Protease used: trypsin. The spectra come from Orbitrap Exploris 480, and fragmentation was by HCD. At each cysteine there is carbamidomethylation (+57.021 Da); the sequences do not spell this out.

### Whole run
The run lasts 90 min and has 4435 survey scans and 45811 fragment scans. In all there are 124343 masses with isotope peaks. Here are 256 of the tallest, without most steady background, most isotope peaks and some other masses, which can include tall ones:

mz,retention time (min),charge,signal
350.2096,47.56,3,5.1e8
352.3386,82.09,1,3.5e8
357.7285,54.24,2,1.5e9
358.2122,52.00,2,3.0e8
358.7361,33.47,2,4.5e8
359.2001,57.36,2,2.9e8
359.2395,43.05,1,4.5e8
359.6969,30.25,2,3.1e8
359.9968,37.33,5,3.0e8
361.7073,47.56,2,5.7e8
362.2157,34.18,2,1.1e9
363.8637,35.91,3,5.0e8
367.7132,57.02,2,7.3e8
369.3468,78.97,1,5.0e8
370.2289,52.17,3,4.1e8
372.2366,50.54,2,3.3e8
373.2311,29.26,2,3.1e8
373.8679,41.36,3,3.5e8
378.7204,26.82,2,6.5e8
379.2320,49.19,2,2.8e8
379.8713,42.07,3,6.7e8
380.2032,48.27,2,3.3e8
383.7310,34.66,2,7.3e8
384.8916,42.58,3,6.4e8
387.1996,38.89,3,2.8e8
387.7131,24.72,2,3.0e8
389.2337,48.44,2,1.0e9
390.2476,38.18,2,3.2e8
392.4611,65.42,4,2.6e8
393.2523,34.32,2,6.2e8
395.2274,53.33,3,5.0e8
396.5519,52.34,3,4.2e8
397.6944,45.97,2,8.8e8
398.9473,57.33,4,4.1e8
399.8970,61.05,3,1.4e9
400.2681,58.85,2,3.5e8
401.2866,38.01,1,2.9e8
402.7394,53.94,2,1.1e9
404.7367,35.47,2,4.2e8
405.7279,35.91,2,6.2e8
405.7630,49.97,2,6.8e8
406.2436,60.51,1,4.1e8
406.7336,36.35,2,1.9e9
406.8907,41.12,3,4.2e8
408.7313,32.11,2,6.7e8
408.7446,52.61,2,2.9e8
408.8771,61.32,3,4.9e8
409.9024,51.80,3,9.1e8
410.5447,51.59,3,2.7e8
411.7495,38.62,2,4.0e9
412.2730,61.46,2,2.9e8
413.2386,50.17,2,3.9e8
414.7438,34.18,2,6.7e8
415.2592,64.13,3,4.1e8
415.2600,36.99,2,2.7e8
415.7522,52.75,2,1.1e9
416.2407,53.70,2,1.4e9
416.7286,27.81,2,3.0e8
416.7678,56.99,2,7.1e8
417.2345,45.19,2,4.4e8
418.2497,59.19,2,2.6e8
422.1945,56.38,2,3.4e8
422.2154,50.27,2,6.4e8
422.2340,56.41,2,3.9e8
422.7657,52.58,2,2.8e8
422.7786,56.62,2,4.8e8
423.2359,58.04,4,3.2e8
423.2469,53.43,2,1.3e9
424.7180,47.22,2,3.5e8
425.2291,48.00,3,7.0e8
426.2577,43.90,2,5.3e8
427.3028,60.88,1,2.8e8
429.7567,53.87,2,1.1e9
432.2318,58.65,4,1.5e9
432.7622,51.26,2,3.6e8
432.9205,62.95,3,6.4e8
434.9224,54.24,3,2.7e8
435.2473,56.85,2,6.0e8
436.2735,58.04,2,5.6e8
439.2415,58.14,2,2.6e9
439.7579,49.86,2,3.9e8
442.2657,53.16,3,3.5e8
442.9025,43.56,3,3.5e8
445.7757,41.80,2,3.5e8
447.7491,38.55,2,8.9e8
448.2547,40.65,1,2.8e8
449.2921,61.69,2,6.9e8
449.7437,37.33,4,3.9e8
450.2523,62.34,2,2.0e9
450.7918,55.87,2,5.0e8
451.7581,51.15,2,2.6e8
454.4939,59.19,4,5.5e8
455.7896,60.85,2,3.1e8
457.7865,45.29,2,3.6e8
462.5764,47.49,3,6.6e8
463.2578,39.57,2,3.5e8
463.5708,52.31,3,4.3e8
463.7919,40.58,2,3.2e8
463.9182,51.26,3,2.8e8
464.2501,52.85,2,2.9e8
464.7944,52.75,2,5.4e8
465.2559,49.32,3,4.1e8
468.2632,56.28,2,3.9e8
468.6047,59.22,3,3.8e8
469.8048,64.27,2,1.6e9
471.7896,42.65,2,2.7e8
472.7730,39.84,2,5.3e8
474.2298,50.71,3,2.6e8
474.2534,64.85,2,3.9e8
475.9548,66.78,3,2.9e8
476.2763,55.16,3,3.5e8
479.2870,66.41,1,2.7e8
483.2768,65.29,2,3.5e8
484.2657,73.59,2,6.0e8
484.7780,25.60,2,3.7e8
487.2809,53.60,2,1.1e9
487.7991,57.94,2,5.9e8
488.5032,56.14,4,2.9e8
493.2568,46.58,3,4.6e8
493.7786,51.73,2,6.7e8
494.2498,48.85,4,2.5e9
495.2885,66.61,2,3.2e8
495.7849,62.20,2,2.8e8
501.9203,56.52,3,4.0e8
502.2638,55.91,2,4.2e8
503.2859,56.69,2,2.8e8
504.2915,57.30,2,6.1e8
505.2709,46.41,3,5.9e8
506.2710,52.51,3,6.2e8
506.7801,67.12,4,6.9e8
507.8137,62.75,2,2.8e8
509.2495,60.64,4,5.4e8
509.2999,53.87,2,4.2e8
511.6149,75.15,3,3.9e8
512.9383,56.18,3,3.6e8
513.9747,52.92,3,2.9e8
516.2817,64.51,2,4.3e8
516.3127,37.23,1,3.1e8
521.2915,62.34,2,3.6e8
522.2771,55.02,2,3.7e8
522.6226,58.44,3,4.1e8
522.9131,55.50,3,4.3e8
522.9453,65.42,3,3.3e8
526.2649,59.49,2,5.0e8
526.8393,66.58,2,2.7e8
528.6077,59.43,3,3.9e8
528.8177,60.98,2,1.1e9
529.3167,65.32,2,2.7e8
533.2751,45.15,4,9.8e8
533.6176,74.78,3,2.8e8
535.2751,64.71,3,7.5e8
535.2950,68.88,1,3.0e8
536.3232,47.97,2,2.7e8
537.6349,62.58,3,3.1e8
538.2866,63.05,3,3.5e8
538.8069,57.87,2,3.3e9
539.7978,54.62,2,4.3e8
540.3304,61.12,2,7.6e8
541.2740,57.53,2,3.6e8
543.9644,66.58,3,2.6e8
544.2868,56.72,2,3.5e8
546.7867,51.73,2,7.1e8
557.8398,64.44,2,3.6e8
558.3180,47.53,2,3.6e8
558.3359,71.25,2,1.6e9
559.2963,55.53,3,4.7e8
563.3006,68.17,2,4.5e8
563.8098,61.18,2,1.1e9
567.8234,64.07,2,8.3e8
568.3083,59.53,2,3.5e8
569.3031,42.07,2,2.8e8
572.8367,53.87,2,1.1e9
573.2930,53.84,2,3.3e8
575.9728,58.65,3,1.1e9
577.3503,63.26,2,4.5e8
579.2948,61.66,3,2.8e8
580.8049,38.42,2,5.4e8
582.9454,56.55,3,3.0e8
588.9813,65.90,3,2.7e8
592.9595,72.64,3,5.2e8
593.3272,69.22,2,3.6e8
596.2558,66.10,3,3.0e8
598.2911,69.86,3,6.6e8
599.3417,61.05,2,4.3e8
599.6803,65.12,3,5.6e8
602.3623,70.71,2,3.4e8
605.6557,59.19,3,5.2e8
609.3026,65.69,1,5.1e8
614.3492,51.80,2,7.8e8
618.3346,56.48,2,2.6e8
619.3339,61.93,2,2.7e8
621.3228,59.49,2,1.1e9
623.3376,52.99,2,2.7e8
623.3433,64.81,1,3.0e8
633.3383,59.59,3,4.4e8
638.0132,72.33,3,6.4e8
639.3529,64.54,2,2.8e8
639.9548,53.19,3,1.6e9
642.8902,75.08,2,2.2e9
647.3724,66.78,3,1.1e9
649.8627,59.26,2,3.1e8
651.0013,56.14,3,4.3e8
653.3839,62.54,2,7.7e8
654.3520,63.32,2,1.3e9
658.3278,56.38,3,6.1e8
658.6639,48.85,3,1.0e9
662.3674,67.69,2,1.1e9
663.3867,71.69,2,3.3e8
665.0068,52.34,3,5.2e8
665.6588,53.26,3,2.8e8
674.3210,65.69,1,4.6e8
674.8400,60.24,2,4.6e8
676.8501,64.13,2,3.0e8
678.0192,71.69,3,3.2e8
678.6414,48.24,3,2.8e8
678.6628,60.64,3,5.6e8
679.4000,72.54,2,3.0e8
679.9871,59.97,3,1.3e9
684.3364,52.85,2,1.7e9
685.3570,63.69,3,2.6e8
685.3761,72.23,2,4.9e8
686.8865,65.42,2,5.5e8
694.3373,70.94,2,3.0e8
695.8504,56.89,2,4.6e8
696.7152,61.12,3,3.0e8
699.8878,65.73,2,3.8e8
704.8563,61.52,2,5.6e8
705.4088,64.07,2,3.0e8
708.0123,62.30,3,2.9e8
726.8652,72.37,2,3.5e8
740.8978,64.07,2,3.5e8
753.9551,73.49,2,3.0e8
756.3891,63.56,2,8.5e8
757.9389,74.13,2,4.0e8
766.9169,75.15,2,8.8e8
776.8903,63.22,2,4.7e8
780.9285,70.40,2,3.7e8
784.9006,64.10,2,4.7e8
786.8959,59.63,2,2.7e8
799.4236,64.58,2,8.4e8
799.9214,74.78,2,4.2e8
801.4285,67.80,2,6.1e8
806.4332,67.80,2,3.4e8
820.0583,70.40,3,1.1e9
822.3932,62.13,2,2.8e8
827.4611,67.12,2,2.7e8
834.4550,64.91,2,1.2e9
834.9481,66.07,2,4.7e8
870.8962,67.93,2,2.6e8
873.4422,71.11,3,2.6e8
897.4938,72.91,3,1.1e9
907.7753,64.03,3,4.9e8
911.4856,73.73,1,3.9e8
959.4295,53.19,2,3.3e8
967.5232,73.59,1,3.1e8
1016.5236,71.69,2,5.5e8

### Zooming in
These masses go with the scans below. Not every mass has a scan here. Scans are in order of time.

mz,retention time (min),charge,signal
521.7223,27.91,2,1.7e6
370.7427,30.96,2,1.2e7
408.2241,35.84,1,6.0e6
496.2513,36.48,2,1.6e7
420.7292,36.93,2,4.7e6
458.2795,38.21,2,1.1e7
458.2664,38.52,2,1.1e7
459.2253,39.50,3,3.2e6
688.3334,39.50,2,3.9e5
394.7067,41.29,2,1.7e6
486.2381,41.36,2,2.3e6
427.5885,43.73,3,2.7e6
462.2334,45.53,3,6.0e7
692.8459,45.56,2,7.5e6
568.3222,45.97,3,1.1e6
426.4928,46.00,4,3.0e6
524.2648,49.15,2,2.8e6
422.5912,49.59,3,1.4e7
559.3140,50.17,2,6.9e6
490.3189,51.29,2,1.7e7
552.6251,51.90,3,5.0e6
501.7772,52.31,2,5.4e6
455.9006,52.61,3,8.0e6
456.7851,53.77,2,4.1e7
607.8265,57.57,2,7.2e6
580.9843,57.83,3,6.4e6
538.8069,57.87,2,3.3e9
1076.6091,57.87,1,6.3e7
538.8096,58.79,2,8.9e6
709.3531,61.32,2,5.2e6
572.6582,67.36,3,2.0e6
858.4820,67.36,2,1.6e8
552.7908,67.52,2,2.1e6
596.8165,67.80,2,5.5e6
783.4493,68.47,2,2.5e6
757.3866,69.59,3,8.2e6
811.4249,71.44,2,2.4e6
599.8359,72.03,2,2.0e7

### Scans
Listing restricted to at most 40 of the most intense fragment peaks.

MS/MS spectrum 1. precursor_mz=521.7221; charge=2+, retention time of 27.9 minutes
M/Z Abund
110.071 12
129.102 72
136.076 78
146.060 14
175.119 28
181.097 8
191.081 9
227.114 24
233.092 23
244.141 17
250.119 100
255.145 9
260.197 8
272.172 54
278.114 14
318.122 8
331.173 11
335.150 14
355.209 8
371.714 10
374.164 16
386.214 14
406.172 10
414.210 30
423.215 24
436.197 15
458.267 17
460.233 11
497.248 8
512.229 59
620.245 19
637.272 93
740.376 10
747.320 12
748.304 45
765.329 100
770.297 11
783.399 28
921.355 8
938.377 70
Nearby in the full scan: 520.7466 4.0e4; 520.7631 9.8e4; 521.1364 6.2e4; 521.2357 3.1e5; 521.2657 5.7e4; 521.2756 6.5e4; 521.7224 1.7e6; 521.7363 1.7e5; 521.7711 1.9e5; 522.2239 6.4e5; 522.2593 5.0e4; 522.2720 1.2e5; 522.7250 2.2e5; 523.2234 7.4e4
Peak identities: no assignments
Peptide: no reliable match

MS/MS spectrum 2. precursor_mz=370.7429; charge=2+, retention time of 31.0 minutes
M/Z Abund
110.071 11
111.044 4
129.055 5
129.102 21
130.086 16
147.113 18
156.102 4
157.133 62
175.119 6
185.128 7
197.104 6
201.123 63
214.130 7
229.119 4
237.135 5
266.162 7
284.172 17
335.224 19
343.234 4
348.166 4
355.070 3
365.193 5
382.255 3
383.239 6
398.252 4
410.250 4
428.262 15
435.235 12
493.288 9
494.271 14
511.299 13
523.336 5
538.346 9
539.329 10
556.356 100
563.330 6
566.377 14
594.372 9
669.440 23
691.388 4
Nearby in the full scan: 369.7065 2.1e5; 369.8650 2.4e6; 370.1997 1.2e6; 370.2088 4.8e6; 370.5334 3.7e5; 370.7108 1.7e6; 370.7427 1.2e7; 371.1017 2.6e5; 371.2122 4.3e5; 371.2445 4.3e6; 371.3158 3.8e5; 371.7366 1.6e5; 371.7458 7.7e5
Peak identities: 556.356 y5; 157.133 a2; 669.440 y6; 129.102 y1-H2O; 335.224 y6 2+; 147.113 y1; 130.086 y1-NH3; 566.377 a6; 539.329 y5-NH3; 594.372 b6; 185.128 b2; 214.130 internal-GR; 398.252 b4; 410.250 internal-GRPV; 343.234 y3
Peptide: ALGRPVK 90%

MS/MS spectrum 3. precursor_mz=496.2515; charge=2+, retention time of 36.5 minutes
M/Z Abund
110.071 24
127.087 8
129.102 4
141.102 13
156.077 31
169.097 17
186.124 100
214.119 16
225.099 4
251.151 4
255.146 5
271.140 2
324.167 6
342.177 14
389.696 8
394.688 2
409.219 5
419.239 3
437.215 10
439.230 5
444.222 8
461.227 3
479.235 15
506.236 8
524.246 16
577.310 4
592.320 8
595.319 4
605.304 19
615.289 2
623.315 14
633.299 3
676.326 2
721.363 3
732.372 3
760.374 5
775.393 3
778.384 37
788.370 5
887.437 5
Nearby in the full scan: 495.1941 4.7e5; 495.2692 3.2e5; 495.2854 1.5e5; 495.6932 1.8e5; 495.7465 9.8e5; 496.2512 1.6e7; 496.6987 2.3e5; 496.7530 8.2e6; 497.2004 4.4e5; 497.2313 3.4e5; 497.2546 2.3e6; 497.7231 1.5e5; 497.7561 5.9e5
Peak identities: 186.124 a2; 778.384 y7; 156.077 y1; 110.071 immonium H; 214.119 b2; 479.235 y4; 342.177 y3; 437.215 internal-GELH; 389.696 y7 2+; 592.320 y5; 324.167 y3-H2O; 439.230 y8 2+; 760.374 y7-H2O; 255.146 y2; 225.099 internal-HS; 251.151 internal-LH; 461.227 y4-H2O; 721.363 y6; 633.299 b6-NH3; 271.140 b3
Peptide: NVGELHSVH 99%

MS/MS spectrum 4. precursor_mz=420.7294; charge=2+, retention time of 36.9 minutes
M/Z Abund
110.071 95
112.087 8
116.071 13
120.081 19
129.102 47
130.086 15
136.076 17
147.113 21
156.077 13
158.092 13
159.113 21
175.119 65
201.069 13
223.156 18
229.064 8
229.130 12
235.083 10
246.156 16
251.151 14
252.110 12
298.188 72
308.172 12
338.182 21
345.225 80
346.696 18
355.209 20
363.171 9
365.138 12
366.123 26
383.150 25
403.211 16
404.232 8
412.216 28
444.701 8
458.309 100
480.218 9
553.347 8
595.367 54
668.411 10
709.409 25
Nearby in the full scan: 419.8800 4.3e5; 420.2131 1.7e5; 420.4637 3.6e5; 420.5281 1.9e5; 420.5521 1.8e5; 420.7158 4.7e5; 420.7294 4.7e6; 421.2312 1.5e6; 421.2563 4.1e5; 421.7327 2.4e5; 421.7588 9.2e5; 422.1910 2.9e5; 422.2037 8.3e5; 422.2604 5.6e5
Peak identities: 458.309 y4; 110.071 immonium H; 345.225 y3; 298.188 y5 2+; 175.119 y1; 595.367 y5; 412.216 precursor-NH3 2+; 366.123 b3-NH3; 709.409 y6; 383.150 b3; 355.209 y6 2+; 346.696 y6-NH3 2+; 223.156 internal-HI-CO; 246.156 y2; 251.151 internal-HI; 158.092 y1-NH3; 229.130 y2-NH3; 252.110 internal-NH; 365.138 b3-H2O; 112.087 immonium R-NH3; 229.064 b2-NH3
Peptide: MNHIVAR 99%

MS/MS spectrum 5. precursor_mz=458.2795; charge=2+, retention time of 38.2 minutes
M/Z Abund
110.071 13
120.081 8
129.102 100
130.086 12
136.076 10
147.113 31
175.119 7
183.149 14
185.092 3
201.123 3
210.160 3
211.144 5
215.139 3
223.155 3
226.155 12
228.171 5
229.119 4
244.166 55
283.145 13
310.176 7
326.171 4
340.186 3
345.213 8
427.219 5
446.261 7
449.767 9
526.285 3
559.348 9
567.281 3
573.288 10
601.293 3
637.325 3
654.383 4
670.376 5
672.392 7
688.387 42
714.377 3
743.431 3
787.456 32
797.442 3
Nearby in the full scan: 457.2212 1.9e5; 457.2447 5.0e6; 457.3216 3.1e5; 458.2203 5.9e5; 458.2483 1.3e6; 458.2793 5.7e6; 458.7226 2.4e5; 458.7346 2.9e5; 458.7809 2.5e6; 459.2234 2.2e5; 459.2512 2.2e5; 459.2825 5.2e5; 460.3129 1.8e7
Peak identities: 129.102 y1-H2O; 244.166 y2; 688.387 y6; 787.456 y7; 147.113 y1; 130.086 y1-NH3; 226.155 y2-H2O; 449.767 precursor-NH3 2+; 559.348 y5; 345.213 y3; 672.392 b6; 446.261 y4; 211.144 b2-NH3; 670.376 y6-H2O; 228.171 b2; 229.119 internal-VE; 654.383 b6-H2O; 340.186 b3-NH3; 210.160 b2-H2O; 215.139 internal-IT; 201.123 internal-VE-CO
Peptide: KVEITTPK 99%

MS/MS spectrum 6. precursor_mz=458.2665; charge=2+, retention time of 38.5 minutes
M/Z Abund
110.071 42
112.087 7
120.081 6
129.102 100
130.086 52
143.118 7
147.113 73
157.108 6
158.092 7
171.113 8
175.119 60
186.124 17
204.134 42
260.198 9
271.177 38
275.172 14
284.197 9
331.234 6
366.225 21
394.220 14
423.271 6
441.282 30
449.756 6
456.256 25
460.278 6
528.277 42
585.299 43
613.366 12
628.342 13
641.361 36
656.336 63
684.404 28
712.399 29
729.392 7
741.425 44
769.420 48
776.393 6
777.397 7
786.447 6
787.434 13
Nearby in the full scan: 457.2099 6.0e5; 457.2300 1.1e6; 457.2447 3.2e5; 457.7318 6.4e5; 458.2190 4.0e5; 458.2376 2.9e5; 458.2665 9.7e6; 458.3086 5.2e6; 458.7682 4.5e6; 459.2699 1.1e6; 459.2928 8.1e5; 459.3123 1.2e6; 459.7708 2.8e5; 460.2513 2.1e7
Peak identities: 129.102 y1-H2O; 147.113 y1; 656.336 b6; 130.086 y1-NH3; 769.420 b7; 741.425 a7; 585.299 b5; 456.256 b4; 628.342 a6; 260.198 y2; 112.087 immonium R-NH3; 449.756 precursor-NH3 2+; 331.234 y3; 460.278 y4
Peptide: RAIDEALK 99%

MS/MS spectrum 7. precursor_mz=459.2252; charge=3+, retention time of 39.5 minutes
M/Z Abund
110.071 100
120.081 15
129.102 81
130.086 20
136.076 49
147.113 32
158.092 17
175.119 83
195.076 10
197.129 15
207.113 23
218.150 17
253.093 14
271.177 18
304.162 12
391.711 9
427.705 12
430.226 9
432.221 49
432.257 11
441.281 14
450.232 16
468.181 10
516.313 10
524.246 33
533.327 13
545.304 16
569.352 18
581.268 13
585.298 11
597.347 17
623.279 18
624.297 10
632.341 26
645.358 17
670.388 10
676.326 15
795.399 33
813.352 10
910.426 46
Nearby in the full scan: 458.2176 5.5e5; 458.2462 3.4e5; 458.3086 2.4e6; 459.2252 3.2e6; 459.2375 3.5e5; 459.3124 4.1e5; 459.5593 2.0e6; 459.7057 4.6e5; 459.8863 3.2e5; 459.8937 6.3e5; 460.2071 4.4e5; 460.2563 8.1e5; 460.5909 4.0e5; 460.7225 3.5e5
Peak identities: 110.071 immonium H; 175.119 y1; 432.221 y3; 136.076 immonium Y; 910.426 y7; 524.246 y8 2+; 795.399 y6; 632.341 y5; 623.279 y10-NH3 2+; 158.092 y1-NH3; 545.304 y4; 197.129 b2-H2O; 253.093 internal-HD; 581.268 b5; 304.162 y2; 813.352 b7-H2O; 468.181 internal-TNHD
Peptide: ITNHDYSIQER 99%

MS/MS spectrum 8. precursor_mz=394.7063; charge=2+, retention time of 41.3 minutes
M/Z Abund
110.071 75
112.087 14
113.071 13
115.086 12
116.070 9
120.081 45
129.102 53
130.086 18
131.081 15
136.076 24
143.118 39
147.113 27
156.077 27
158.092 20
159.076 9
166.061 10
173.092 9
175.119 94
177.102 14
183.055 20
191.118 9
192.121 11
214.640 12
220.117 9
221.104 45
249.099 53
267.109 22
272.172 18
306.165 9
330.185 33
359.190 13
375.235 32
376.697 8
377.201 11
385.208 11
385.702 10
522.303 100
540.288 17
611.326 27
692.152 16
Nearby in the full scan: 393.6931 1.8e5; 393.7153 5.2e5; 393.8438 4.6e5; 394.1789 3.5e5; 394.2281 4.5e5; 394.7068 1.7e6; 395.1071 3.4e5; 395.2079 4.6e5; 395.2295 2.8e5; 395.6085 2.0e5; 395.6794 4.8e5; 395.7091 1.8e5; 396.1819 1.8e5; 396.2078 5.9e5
Peak identities: no assignments
Peptide: not identified

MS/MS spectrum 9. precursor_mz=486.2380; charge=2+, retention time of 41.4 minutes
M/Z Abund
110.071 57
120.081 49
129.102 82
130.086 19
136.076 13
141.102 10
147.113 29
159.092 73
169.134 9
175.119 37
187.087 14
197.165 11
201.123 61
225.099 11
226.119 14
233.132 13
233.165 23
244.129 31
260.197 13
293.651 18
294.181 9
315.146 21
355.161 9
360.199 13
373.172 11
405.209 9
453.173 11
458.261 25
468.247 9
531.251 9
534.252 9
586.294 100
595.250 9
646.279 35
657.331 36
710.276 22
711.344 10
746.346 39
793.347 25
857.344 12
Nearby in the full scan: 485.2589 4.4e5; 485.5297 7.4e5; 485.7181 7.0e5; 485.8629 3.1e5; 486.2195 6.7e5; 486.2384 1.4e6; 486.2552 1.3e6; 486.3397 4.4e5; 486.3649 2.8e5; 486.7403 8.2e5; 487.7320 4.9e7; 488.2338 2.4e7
Peak identities: 586.294 y5; 159.092 immonium W; 175.119 y1; 657.331 y6; 315.146 b3; 293.651 y5 2+; 360.199 y3; 355.161 internal-APEG
Peptide: GAWAPEGQR 98%

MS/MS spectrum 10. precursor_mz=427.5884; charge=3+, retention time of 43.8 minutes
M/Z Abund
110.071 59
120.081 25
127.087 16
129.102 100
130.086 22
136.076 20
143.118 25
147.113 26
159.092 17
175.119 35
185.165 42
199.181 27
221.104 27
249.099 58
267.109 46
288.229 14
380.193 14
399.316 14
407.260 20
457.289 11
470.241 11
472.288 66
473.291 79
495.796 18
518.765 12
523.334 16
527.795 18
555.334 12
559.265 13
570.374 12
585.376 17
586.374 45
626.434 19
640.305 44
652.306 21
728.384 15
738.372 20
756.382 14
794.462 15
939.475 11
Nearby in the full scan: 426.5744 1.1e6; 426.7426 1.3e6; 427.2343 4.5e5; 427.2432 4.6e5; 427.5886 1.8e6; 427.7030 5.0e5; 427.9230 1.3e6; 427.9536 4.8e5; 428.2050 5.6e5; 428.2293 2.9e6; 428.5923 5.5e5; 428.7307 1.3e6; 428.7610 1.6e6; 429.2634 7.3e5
Peak identities: 129.102 y1-H2O; 110.071 immonium H; 199.181 a2; 147.113 y1; 130.086 y1-NH3; 495.796 y9-CH4SO 2+; 527.795 y9 2+; 794.462 y7; 570.374 y5; 457.289 y4
Peptide: IILM[Oxidation]SHLGRPK 99%

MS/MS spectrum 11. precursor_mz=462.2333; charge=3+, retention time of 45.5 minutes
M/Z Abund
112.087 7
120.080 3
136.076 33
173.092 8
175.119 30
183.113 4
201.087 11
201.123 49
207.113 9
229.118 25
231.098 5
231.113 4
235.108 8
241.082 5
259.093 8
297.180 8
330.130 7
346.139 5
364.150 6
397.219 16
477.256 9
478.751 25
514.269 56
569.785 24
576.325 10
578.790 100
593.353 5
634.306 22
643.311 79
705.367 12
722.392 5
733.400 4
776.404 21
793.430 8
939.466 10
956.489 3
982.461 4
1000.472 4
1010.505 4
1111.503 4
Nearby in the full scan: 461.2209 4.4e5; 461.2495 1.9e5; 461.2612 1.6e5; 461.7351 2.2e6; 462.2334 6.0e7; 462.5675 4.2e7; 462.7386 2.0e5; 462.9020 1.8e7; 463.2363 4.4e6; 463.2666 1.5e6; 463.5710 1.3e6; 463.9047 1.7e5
Peak identities: 578.790 y9 2+; 643.311 y10 2+; 514.269 y8 2+; 201.123 a2; 136.076 immonium Y; 175.119 y1; 229.118 b2; 478.751 y7 2+; 569.785 y9-H2O 2+; 634.306 y10-H2O 2+; 776.404 y6-NH3; 397.219 y6 2+; 705.367 y5-NH3; 201.087 internal-EA; 576.325 y4-NH3; 939.466 y7-NH3; 207.113 internal-AY-CO; 477.256 y3-NH3; 259.093 internal-EE; 297.180 y4 2+; 235.108 internal-AY; 173.092 internal-EA-CO; 793.430 y6; 112.087 immonium R-NH3; 330.130 internal-EEA; 364.150 internal-EAY; 241.082 internal-EE-H2O; 231.098 internal-EE-CO; 722.392 y5; 593.353 y4; 346.139 internal-EAY-H2O; 1010.505 y8-NH3; 956.489 y7
Peptide: VEEAYAEVYRR 99%

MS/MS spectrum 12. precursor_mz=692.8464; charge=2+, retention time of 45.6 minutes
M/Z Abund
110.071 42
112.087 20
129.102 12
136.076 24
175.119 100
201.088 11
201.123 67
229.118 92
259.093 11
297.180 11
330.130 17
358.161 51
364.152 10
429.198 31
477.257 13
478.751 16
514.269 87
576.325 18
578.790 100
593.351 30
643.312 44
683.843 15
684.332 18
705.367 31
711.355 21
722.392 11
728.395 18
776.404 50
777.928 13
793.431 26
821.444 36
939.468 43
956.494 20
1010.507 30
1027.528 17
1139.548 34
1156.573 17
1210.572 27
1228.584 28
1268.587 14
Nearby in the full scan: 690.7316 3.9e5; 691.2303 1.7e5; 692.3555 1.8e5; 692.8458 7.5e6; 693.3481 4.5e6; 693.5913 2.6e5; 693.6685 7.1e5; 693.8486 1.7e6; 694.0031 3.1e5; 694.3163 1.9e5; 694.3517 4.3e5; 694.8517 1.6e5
Same neutral mass as scan 11, in a different charge state and at about the same time. Shared peaks include that scan's y4, y5, y6, y7, y7 2+, y8 2+, y9 2+ and y10 2+.
Peak identities: 175.119 y1; 578.790 y9 2+; 229.118 b2; 514.269 y8 2+; 201.123 a2; 358.161 b3; 776.404 y6-NH3; 643.312 y10 2+; 939.468 y7-NH3; 1139.548 y9-NH3; 429.198 b4; 705.367 y5-NH3; 593.351 y4; 1010.507 y8-NH3; 1210.572 b10; 793.431 y6; 136.076 immonium Y; 112.087 immonium R-NH3; 956.494 y7; 684.332 precursor-NH3 2+; 576.325 y4-NH3; 330.130 internal-EEA; 1156.573 y9; 1027.528 y8; 478.751 y7 2+; 683.843 precursor-H2O 2+; 1268.587 y10-NH3; 477.257 y3-NH3; 722.392 y5; 201.088 internal-EA; 259.093 internal-EE; 364.152 internal-EAY
Peptide: VEEAYAEVYRR 99%

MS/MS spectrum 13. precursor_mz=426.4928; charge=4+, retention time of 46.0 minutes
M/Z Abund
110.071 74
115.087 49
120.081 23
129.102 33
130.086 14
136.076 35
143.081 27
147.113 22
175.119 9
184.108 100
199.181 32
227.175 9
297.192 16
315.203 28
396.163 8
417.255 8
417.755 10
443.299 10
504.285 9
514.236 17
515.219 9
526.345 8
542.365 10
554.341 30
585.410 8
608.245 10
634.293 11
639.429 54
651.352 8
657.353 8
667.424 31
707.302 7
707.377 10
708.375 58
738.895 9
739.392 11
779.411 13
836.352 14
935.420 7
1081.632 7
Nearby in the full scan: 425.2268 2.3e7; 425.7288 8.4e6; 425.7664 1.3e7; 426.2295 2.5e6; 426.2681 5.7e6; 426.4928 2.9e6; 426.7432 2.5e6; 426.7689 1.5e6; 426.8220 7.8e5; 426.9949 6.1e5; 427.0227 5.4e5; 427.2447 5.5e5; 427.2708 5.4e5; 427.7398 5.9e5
Peak identities: 110.071 immonium H; 129.102 y1-H2O; 199.181 a2; 315.203 y3; 147.113 y1; 297.192 y3-H2O; 130.086 y1-NH3; 739.392 y14 2+ M+1; 542.365 y5; 443.299 y4; 738.895 y14 2+; 227.175 b2; 396.163 internal-SGNH; 1081.632 y10
Peptide: ILSGNHPDVEVVKPAK 90%

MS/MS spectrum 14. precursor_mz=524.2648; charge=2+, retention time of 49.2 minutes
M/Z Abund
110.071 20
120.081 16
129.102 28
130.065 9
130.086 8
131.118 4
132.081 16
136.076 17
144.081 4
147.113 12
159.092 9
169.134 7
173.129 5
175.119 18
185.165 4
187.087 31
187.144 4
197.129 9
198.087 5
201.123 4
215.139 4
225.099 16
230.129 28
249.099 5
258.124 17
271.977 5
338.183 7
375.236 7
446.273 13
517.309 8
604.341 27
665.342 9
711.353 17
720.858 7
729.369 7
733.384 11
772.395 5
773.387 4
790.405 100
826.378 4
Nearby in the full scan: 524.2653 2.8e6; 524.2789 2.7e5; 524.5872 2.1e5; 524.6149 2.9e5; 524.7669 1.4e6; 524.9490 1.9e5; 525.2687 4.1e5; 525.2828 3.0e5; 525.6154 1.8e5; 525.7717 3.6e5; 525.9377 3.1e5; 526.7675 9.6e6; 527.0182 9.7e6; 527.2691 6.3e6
Peak identities: 790.405 y8; 230.129 a2; 604.341 y6; 175.119 y1; 258.124 b2; 446.273 y4; 733.384 y7; 159.092 immonium W; 517.309 y5; 375.236 y3; 772.395 y8-H2O; 173.129 internal-SL-CO; 201.123 internal-SL; 773.387 y8-NH3
Peptide: AWGESAASLR 99%

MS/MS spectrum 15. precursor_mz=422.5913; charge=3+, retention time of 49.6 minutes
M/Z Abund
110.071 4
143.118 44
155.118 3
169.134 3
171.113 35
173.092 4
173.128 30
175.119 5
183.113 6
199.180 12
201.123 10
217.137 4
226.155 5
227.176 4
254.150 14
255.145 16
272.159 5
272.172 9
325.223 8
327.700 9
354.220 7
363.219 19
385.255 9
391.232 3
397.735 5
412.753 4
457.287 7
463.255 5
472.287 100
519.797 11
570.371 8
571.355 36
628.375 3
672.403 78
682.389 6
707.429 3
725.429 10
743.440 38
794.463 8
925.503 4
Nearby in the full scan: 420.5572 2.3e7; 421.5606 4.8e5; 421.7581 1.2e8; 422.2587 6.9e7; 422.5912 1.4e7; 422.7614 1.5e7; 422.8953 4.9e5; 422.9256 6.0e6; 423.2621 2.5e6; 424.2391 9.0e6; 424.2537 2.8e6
Peak identities: 199.180 a2; 519.797 y9 2+; 794.463 y7; 570.371 y5; 457.287 y4; 354.220 y6 2+; 463.255 y8 2+; 397.735 y7 2+; 226.155 y2-H2O; 227.176 b2; 110.071 immonium H; 925.503 y8; 707.429 y6
Peptide: IILMSHLGRPK with an M+1 precursor 90%

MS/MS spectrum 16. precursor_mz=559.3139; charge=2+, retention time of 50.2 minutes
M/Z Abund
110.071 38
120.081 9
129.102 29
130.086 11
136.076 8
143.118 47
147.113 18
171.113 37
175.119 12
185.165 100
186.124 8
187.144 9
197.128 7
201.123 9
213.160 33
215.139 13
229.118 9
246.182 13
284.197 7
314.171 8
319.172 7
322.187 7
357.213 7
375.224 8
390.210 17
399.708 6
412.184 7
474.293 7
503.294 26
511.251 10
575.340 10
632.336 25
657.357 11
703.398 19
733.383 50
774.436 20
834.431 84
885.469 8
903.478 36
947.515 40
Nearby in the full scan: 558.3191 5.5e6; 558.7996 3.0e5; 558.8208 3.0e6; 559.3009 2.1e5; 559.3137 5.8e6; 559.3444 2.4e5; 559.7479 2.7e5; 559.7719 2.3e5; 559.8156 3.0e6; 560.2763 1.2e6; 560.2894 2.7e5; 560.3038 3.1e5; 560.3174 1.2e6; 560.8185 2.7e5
Peak identities: 834.431 y8; 733.383 y7; 143.118 a2; 947.515 y9; 171.113 b2; 503.294 y5; 632.336 y6; 390.210 y4; 215.139 internal-IT; 175.119 y1; 187.144 internal-IT-CO; 314.171 internal-EIA; 197.128 internal-IT-H2O; 284.197 b3; 319.172 y3
Peptide: AVITTEIASGR 99%
Another precursor seems to contribute: LVEAGATVEVK, charge 2, m/z 558.32; its peaks: 147.113 y1; 213.160 b2; 246.182 y2; 375.224 y3; 474.293 y4; 575.340 y5; 703.398 y7; 774.436 y8; 903.478 y9

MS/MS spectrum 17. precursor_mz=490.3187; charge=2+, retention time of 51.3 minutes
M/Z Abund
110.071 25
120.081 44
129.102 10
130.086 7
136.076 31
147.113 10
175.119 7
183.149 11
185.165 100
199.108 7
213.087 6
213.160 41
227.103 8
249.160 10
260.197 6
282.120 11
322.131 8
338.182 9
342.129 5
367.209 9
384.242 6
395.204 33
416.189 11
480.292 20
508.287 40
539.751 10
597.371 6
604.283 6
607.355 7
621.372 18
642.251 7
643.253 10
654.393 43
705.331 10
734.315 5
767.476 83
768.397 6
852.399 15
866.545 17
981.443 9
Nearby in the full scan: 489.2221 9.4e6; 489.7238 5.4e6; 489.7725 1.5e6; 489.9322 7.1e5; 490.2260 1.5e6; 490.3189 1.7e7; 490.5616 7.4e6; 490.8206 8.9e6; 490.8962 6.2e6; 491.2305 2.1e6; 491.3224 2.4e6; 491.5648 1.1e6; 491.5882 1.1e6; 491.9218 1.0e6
Peak identities: 185.165 a2; 767.476 y7; 654.393 y6; 213.160 b2; 395.204 internal-IGSH; 110.071 immonium H; 866.545 y8; 282.120 internal-GSH; 147.113 y1; 129.102 y1-H2O; 130.086 y1-NH3; 607.355 b6; 384.242 y7 2+; 597.371 y5; 260.197 y2
Peptide: IVIGSHILK 99%
Another precursor seems to contribute: LYDPEFTHEYR, charge 3, m/z 490.56; its peaks: 175.119 y1; 338.182 y2; 604.283 y4; 705.331 y5; 852.399 y6; 981.443 y7

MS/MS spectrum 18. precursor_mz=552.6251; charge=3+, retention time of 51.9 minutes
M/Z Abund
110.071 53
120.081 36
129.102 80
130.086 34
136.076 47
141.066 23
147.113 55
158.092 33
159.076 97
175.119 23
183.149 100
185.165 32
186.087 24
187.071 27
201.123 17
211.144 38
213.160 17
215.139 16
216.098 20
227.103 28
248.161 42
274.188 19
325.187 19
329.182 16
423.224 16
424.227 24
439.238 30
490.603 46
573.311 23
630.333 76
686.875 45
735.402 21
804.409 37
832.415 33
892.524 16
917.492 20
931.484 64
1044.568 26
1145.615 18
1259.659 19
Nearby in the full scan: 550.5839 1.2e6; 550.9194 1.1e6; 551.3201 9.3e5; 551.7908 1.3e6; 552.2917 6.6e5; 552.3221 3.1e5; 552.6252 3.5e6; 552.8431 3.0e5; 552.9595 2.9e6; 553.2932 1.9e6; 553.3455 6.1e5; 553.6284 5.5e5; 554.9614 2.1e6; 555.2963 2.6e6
Peak identities: 183.149 internal-PL-CO; 159.076 a2; 129.102 y1-H2O; 630.333 y11 2+; 931.484 y8; 147.113 y1; 490.603 y13 3+; 686.875 y12 2+; 248.161 y2; 211.144 internal-PL; 130.086 y1-NH3; 832.415 y7; 185.165 internal-IV-CO; 187.071 b2; 1044.568 y9; 573.311 y10 2+; 735.402 y13 2+; 216.098 internal-NT; 1259.659 y11; 325.187 internal-PLN; 1145.615 y10; 213.160 internal-IV; 215.139 internal-TI; 329.182 internal-LNT
Peptide: DAPLNTIVSRPDETK 99%

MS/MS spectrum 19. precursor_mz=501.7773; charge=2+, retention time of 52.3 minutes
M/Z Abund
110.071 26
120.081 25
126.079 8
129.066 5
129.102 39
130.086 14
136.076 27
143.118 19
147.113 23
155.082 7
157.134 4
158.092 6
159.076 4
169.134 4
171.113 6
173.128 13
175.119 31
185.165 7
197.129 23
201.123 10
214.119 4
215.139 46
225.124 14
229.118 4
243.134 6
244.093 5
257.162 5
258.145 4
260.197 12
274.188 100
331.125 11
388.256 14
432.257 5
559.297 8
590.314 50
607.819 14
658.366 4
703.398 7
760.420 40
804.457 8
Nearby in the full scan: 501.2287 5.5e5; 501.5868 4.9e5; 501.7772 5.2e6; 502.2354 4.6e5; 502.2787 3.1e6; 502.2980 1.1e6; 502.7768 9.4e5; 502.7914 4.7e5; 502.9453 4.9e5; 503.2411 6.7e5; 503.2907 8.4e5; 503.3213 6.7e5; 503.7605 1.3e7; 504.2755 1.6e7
Peak identities: no assignments
Peptide: no peptide assigned

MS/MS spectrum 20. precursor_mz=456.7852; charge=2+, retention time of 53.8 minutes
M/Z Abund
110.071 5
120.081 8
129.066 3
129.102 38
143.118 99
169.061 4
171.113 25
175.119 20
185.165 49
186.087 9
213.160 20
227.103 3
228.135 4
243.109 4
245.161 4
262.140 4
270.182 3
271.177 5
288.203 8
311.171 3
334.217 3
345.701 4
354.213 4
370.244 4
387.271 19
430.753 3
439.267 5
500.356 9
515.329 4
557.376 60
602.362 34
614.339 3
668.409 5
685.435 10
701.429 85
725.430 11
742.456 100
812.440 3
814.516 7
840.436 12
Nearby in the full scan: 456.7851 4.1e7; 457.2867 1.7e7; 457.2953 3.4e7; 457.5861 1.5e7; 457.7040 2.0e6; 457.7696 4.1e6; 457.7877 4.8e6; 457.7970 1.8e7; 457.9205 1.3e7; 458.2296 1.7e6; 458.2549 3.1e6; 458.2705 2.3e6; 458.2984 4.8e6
Peak identities: 742.456 y7; 143.118 a2; 557.376 y5; 185.165 internal-IV-CO; 171.113 b2; 213.160 internal-IV; 175.119 y1; 387.271 y3; 725.430 y7-NH3; 685.435 y6; 186.087 internal-GQ; 500.356 y4; 288.203 y2; 271.177 y2-NH3; 668.409 y6-NH3; 243.109 internal-GQG; 228.135 b3; 370.244 y3-NH3; 270.182 internal-GIV
Peptide: GIGQGIVIR 99%

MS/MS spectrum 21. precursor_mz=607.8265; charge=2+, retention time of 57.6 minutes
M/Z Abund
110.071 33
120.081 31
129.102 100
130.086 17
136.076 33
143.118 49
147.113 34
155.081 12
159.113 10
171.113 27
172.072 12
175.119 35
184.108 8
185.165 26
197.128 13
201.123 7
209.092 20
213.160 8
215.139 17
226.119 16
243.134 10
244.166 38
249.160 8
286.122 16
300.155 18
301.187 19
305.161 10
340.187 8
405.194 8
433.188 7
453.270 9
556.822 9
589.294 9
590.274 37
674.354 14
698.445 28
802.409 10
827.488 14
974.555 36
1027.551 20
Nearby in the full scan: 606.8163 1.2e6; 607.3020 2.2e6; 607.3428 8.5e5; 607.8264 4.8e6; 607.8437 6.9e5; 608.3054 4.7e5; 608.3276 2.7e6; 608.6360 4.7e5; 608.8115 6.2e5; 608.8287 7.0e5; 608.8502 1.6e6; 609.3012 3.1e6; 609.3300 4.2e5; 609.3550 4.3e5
Peak identities: 129.102 y1-H2O; 143.118 a2; 244.166 y2; 147.113 y1; 171.113 b2; 300.155 b3; 130.086 y1-NH3; 674.354 y6; 802.409 y7
Peptide: GIEIQGEMIPK 99%

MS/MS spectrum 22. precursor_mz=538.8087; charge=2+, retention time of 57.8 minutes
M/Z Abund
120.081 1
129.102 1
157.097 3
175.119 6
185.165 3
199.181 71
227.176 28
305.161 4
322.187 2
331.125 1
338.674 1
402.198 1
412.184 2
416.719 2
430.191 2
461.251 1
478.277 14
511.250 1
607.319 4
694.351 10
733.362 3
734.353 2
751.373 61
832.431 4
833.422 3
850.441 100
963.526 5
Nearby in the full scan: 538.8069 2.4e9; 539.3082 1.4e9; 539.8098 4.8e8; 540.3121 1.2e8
Peak identities: 850.441 y8; 199.181 a2; 751.373 y7; 227.176 b2; 478.277 y4; 694.351 y6; 175.119 y1; 963.526 y9; 607.319 y5; 305.161 y2-NH3; 832.431 y8-H2O; 833.422 y8-NH3; 157.097 internal-VG; 733.362 y7-H2O; 322.187 y2; 734.353 y7-NH3; 416.719 y8-H2O 2+; 129.102 internal-VG-CO; 331.125 internal-GSEG; 338.674 y6-H2O 2+; 461.251 y4-NH3; 120.081 immonium F
Peptide: LIVGSEGVFR 99%

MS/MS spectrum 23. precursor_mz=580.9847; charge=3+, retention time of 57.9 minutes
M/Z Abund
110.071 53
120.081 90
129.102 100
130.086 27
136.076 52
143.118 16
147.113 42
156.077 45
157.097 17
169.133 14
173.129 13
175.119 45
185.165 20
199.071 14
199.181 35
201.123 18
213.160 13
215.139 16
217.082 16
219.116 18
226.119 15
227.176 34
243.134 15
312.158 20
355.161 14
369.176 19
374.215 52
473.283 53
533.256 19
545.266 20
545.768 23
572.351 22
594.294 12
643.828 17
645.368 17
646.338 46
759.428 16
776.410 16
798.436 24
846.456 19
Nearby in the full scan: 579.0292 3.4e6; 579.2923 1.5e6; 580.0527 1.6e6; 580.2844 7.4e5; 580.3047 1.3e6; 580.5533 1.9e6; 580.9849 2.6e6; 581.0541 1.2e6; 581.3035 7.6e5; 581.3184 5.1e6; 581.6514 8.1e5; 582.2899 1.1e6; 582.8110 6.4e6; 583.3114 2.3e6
Peak identities: 129.102 y1-H2O; 646.338 y5; 147.113 y1; 130.086 y1-NH3; 798.436 b7; 846.456 y7; 533.256 y4; 759.428 y6; 169.133 b3-H2O 2+
Peptide: LKLDVNDPSILEQEK 90%

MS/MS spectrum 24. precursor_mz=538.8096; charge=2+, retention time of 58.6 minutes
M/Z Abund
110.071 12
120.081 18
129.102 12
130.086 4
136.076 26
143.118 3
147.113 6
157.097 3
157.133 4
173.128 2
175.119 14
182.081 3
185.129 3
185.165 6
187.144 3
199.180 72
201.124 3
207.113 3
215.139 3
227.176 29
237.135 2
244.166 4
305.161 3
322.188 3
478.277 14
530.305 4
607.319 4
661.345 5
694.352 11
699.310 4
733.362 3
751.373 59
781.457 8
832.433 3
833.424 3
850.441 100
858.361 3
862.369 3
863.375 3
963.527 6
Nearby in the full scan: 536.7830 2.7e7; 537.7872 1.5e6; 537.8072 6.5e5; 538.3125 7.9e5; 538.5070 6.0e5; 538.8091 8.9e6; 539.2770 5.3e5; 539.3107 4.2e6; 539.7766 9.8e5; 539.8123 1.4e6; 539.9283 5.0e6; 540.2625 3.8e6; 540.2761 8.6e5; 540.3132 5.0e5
Same precursor as scan 22. Recurring here: that scan's y1, y2, y4, y5, y6, y7, y8 and y9.
Peak identities: 850.441 y8; 199.180 a2; 751.373 y7; 227.176 b2; 120.081 immonium F; 175.119 y1; 478.277 y4; 129.102 internal-VG-CO; 694.352 y6; 963.527 y9; 607.319 y5; 832.433 y8-H2O; 157.097 internal-VG; 305.161 y2-NH3; 733.362 y7-H2O; 322.188 y2
Peptide: LIVGSEGVFR 99%

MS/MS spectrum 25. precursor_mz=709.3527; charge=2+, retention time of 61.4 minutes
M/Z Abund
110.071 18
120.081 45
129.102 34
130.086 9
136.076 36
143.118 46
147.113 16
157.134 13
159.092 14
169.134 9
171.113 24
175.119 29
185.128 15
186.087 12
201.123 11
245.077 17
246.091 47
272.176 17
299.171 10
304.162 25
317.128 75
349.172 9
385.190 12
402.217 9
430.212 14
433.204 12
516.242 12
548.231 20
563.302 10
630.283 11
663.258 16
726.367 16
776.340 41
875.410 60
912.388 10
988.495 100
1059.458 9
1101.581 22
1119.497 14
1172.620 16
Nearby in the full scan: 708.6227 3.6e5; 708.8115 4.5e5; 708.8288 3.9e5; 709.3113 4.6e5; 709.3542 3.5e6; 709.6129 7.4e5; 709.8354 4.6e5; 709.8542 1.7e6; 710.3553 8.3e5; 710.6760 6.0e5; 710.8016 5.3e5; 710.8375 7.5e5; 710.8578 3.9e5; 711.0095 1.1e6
Peak identities: 988.495 y8; 317.128 b3; 875.410 y7; 246.091 b2; 776.340 y6; 175.119 y1; 304.162 y2; 1101.581 y9; 548.231 y4; 245.077 internal-DE; 1172.620 y10; 663.258 y5; 185.128 internal-AI; 430.212 b4; 157.134 internal-AI-CO; 433.204 y3; 186.087 internal-NA; 299.171 internal-NAI; 402.217 a4
Peptide: MNAILVIDDEER 99%

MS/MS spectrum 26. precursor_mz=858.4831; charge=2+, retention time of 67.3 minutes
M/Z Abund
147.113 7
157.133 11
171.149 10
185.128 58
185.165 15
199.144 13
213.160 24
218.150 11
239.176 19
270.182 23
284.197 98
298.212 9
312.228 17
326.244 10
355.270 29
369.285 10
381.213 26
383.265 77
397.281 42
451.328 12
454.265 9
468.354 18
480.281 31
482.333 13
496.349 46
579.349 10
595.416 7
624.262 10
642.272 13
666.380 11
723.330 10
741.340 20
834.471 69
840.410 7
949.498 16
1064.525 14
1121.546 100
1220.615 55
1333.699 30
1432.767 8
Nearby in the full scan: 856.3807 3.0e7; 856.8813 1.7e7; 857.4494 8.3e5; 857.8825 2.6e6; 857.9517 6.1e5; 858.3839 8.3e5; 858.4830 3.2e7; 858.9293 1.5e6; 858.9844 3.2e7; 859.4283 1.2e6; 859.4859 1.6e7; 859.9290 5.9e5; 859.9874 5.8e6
Peak identities: 1121.546 y11; 284.197 b3; 383.265 b4; 834.471 y8; 185.128 b2; 1220.615 y12; 496.349 b5; 480.281 y4; 1333.699 y13; 355.270 a4; 381.213 y3; 213.160 internal-VL; 270.182 internal-AVV; 468.354 a5; 312.228 internal-VVL; 949.498 y9; 185.165 internal-VL-CO; 1064.525 y10; 199.144 internal-VV; 666.380 y6; 218.150 y2; 157.133 a2; 171.149 internal-VV-CO; 579.349 y5; 454.265 internal-PASVV; 1432.767 y14; 147.113 y1; 595.416 b6
Peptide: LAVVLVGDDPASVVYAK 99%

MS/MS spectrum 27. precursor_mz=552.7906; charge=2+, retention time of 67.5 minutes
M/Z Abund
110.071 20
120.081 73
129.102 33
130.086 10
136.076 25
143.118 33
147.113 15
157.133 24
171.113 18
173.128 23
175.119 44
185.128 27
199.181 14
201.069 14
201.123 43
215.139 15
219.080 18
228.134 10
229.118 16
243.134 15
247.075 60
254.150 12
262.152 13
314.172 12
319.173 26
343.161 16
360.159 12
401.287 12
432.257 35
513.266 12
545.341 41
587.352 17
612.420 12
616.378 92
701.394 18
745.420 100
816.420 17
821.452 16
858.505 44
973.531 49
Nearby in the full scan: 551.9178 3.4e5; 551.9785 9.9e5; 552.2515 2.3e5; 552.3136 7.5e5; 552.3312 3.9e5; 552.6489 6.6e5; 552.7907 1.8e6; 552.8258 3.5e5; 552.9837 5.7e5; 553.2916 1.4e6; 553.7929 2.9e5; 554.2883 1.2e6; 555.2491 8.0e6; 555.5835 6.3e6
Peak identities: 745.420 y7; 616.378 y6; 247.075 b2; 973.531 y9; 175.119 y1; 858.505 y8; 201.123 internal-DI-CO; 545.341 y5; 432.257 y4; 185.128 internal-AL; 319.173 y3; 157.133 internal-AL-CO; 219.080 a2; 229.118 internal-DI; 215.139 internal-IE-CO; 243.134 internal-IE; 262.152 y2; 360.159 b3; 314.172 internal-IEA
Peptide: MDIEALLGSR 99%
Another precursor seems to contribute: AVVQDIVLDNGELLR, charge 3, m/z 551.98; its peaks: 171.113 b2; 401.287 y3; 513.266 b5; 587.352 y5; 701.394 y6; 816.420 y7

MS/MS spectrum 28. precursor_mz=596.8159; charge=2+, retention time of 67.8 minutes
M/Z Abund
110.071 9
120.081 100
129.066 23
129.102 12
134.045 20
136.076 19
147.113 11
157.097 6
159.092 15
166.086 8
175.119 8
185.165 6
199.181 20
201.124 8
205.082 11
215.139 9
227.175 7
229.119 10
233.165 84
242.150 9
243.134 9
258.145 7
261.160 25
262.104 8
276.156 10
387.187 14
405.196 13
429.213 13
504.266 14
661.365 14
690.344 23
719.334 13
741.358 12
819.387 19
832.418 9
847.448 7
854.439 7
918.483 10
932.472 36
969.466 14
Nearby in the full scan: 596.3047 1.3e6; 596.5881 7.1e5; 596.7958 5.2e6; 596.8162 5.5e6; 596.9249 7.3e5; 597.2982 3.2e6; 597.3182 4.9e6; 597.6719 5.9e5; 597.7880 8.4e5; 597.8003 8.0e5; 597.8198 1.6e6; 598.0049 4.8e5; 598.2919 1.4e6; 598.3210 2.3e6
Peak identities: 120.081 immonium F; 233.165 a2; 932.472 y7; 261.160 b2; 690.344 y5; 199.181 internal-II-CO; 819.387 y6; 159.092 immonium W; 504.266 y4; 387.187 y3-H2O; 429.213 internal-IEW; 405.196 y3; 129.102 y1-H2O; 147.113 y1; 229.119 internal-VE; 276.156 y2; 243.134 internal-IE; 215.139 internal-IE-CO; 201.124 internal-VE-CO; 227.175 internal-II; 258.145 y2-H2O
Peptide: FIIEWVEEK 99%

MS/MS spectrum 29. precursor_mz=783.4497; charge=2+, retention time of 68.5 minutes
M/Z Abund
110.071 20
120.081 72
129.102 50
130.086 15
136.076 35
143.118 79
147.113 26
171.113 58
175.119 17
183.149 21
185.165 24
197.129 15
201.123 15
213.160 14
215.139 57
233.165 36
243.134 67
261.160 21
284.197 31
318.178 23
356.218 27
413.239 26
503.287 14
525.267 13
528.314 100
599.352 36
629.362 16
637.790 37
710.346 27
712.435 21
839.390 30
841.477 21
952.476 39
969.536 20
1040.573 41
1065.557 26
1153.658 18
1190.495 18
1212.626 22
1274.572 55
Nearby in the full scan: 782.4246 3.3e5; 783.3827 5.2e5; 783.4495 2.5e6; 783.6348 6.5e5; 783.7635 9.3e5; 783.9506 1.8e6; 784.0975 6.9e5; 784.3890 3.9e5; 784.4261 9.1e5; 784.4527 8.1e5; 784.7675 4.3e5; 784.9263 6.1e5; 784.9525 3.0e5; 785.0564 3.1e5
Peak identities: 528.314 y5; 143.118 a2; 243.134 internal-LE; 171.113 b2; 215.139 internal-LE-CO; 129.102 y1-H2O; 1040.573 y10; 599.352 y6; 284.197 b3; 356.218 internal-LEL; 147.113 y1; 413.239 b4; 185.165 internal-VL-CO; 318.178 y3; 841.477 y8; 712.435 y7; 969.536 y9; 1153.658 y11; 130.086 y1-NH3; 213.160 internal-VL
Peptide: AVLELAQELAPIGNK 99%

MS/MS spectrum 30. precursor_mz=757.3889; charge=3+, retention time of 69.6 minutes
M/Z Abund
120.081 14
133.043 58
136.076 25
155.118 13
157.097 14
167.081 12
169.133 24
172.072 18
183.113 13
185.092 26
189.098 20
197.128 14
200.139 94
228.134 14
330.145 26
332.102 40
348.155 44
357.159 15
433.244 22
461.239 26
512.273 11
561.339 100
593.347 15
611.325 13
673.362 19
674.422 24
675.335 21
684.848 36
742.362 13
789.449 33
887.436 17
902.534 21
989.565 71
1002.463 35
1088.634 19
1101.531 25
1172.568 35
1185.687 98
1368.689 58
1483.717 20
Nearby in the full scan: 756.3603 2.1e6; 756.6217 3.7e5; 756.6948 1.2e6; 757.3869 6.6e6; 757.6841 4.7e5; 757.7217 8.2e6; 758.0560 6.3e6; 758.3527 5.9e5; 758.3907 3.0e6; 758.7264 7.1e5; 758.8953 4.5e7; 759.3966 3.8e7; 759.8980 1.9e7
Peak identities: 200.139 a2; 1368.689 y12; 348.155 internal-PSY; 684.848 y12 2+; 1002.463 y8; 1172.568 y10; 330.145 internal-PSY-H2O; 461.239 internal-IPSY; 1101.531 y9; 136.076 immonium Y; 675.335 internal-PSYIVD; 1483.717 y13; 887.436 y7; 228.134 b2; 120.081 immonium F; 742.362 y13 2+; 611.325 y5
Peptide: NIPSYIVDPVAVDEFHDIAR 90%

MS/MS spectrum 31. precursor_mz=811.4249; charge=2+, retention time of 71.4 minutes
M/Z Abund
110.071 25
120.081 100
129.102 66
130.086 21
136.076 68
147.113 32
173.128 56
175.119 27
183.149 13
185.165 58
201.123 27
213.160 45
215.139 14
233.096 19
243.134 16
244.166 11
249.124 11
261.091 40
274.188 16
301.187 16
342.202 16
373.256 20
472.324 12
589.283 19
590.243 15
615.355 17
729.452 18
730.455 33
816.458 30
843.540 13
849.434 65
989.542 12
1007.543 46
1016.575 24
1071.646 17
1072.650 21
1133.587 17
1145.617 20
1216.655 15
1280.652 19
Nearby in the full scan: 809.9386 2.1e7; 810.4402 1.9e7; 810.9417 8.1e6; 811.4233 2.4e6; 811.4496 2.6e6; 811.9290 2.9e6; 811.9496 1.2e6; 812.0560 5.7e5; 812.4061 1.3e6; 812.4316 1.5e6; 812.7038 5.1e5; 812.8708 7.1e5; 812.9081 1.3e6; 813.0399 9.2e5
Peak identities: 120.081 immonium F; 129.102 y1-H2O; 849.434 y7; 185.165 a2; 213.160 b2; 147.113 y1; 130.086 y1-NH3; 1280.652 y11; 1133.587 y10; 342.202 b3; 590.243 internal-PFSEE
Peptide: VLEFGNLPFSEEIK 90%

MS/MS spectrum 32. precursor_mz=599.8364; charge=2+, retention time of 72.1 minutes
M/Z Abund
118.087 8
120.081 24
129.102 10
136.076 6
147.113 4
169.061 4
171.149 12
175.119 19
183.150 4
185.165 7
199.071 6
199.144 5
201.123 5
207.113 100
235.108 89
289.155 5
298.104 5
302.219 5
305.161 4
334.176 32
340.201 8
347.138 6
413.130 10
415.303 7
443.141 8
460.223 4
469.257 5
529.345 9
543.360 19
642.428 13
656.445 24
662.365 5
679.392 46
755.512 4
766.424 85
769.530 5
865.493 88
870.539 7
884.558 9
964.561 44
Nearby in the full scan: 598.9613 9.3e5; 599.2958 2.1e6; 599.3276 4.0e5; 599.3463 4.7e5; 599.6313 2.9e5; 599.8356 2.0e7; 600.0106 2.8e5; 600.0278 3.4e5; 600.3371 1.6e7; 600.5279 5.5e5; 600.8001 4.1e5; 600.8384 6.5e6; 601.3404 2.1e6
Peak identities: 207.113 a2; 235.108 b2; 865.493 y7; 766.424 y6; 679.392 y5; 964.561 y8; 334.176 b3; 120.081 immonium F; 175.119 y1; 171.149 internal-VV-CO; 340.201 y5 2+; 662.365 y5-NH3; 469.257 y3; 199.144 internal-VV; 305.161 y2-NH3
Peptide: SFVVSPIFFR 99%

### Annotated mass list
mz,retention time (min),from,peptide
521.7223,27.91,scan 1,unlabelled
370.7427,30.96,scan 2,ALGRPVK
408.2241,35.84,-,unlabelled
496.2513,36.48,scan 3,NVGELHSVH
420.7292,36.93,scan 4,MNHIVAR
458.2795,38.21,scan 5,KVEITTPK
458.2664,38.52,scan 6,RAIDEALK
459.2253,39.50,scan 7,ITNHDYSIQER
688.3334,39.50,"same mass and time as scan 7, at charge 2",ITNHDYSIQER
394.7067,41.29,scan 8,unlabelled
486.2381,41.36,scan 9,GAWAPEGQR
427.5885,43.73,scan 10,IILM[Oxidation]SHLGRPK
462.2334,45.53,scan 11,VEEAYAEVYRR
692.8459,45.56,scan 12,VEEAYAEVYRR
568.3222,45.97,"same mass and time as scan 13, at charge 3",ILSGNHPDVEVVKPAK
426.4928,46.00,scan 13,ILSGNHPDVEVVKPAK
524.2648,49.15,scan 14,AWGESAASLR
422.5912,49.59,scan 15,IILMSHLGRPK with an M+1 precursor
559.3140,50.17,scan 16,AVITTEIASGR
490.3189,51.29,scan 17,IVIGSHILK
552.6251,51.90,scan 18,DAPLNTIVSRPDETK
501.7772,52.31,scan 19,unlabelled
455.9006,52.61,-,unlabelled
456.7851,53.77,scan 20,GIGQGIVIR
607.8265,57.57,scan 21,GIEIQGEMIPK
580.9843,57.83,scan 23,LKLDVNDPSILEQEK
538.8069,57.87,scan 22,LIVGSEGVFR
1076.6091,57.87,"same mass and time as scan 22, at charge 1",LIVGSEGVFR
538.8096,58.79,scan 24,LIVGSEGVFR
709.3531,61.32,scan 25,MNAILVIDDEER
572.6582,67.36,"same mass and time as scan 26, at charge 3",LAVVLVGDDPASVVYAK
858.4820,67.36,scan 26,LAVVLVGDDPASVVYAK
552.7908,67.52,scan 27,MDIEALLGSR
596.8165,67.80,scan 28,FIIEWVEEK
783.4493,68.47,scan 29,AVLELAQELAPIGNK
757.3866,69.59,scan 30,NIPSYIVDPVAVDEFHDIAR
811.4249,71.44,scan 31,VLEFGNLPFSEEIK
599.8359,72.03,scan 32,SFVVSPIFFR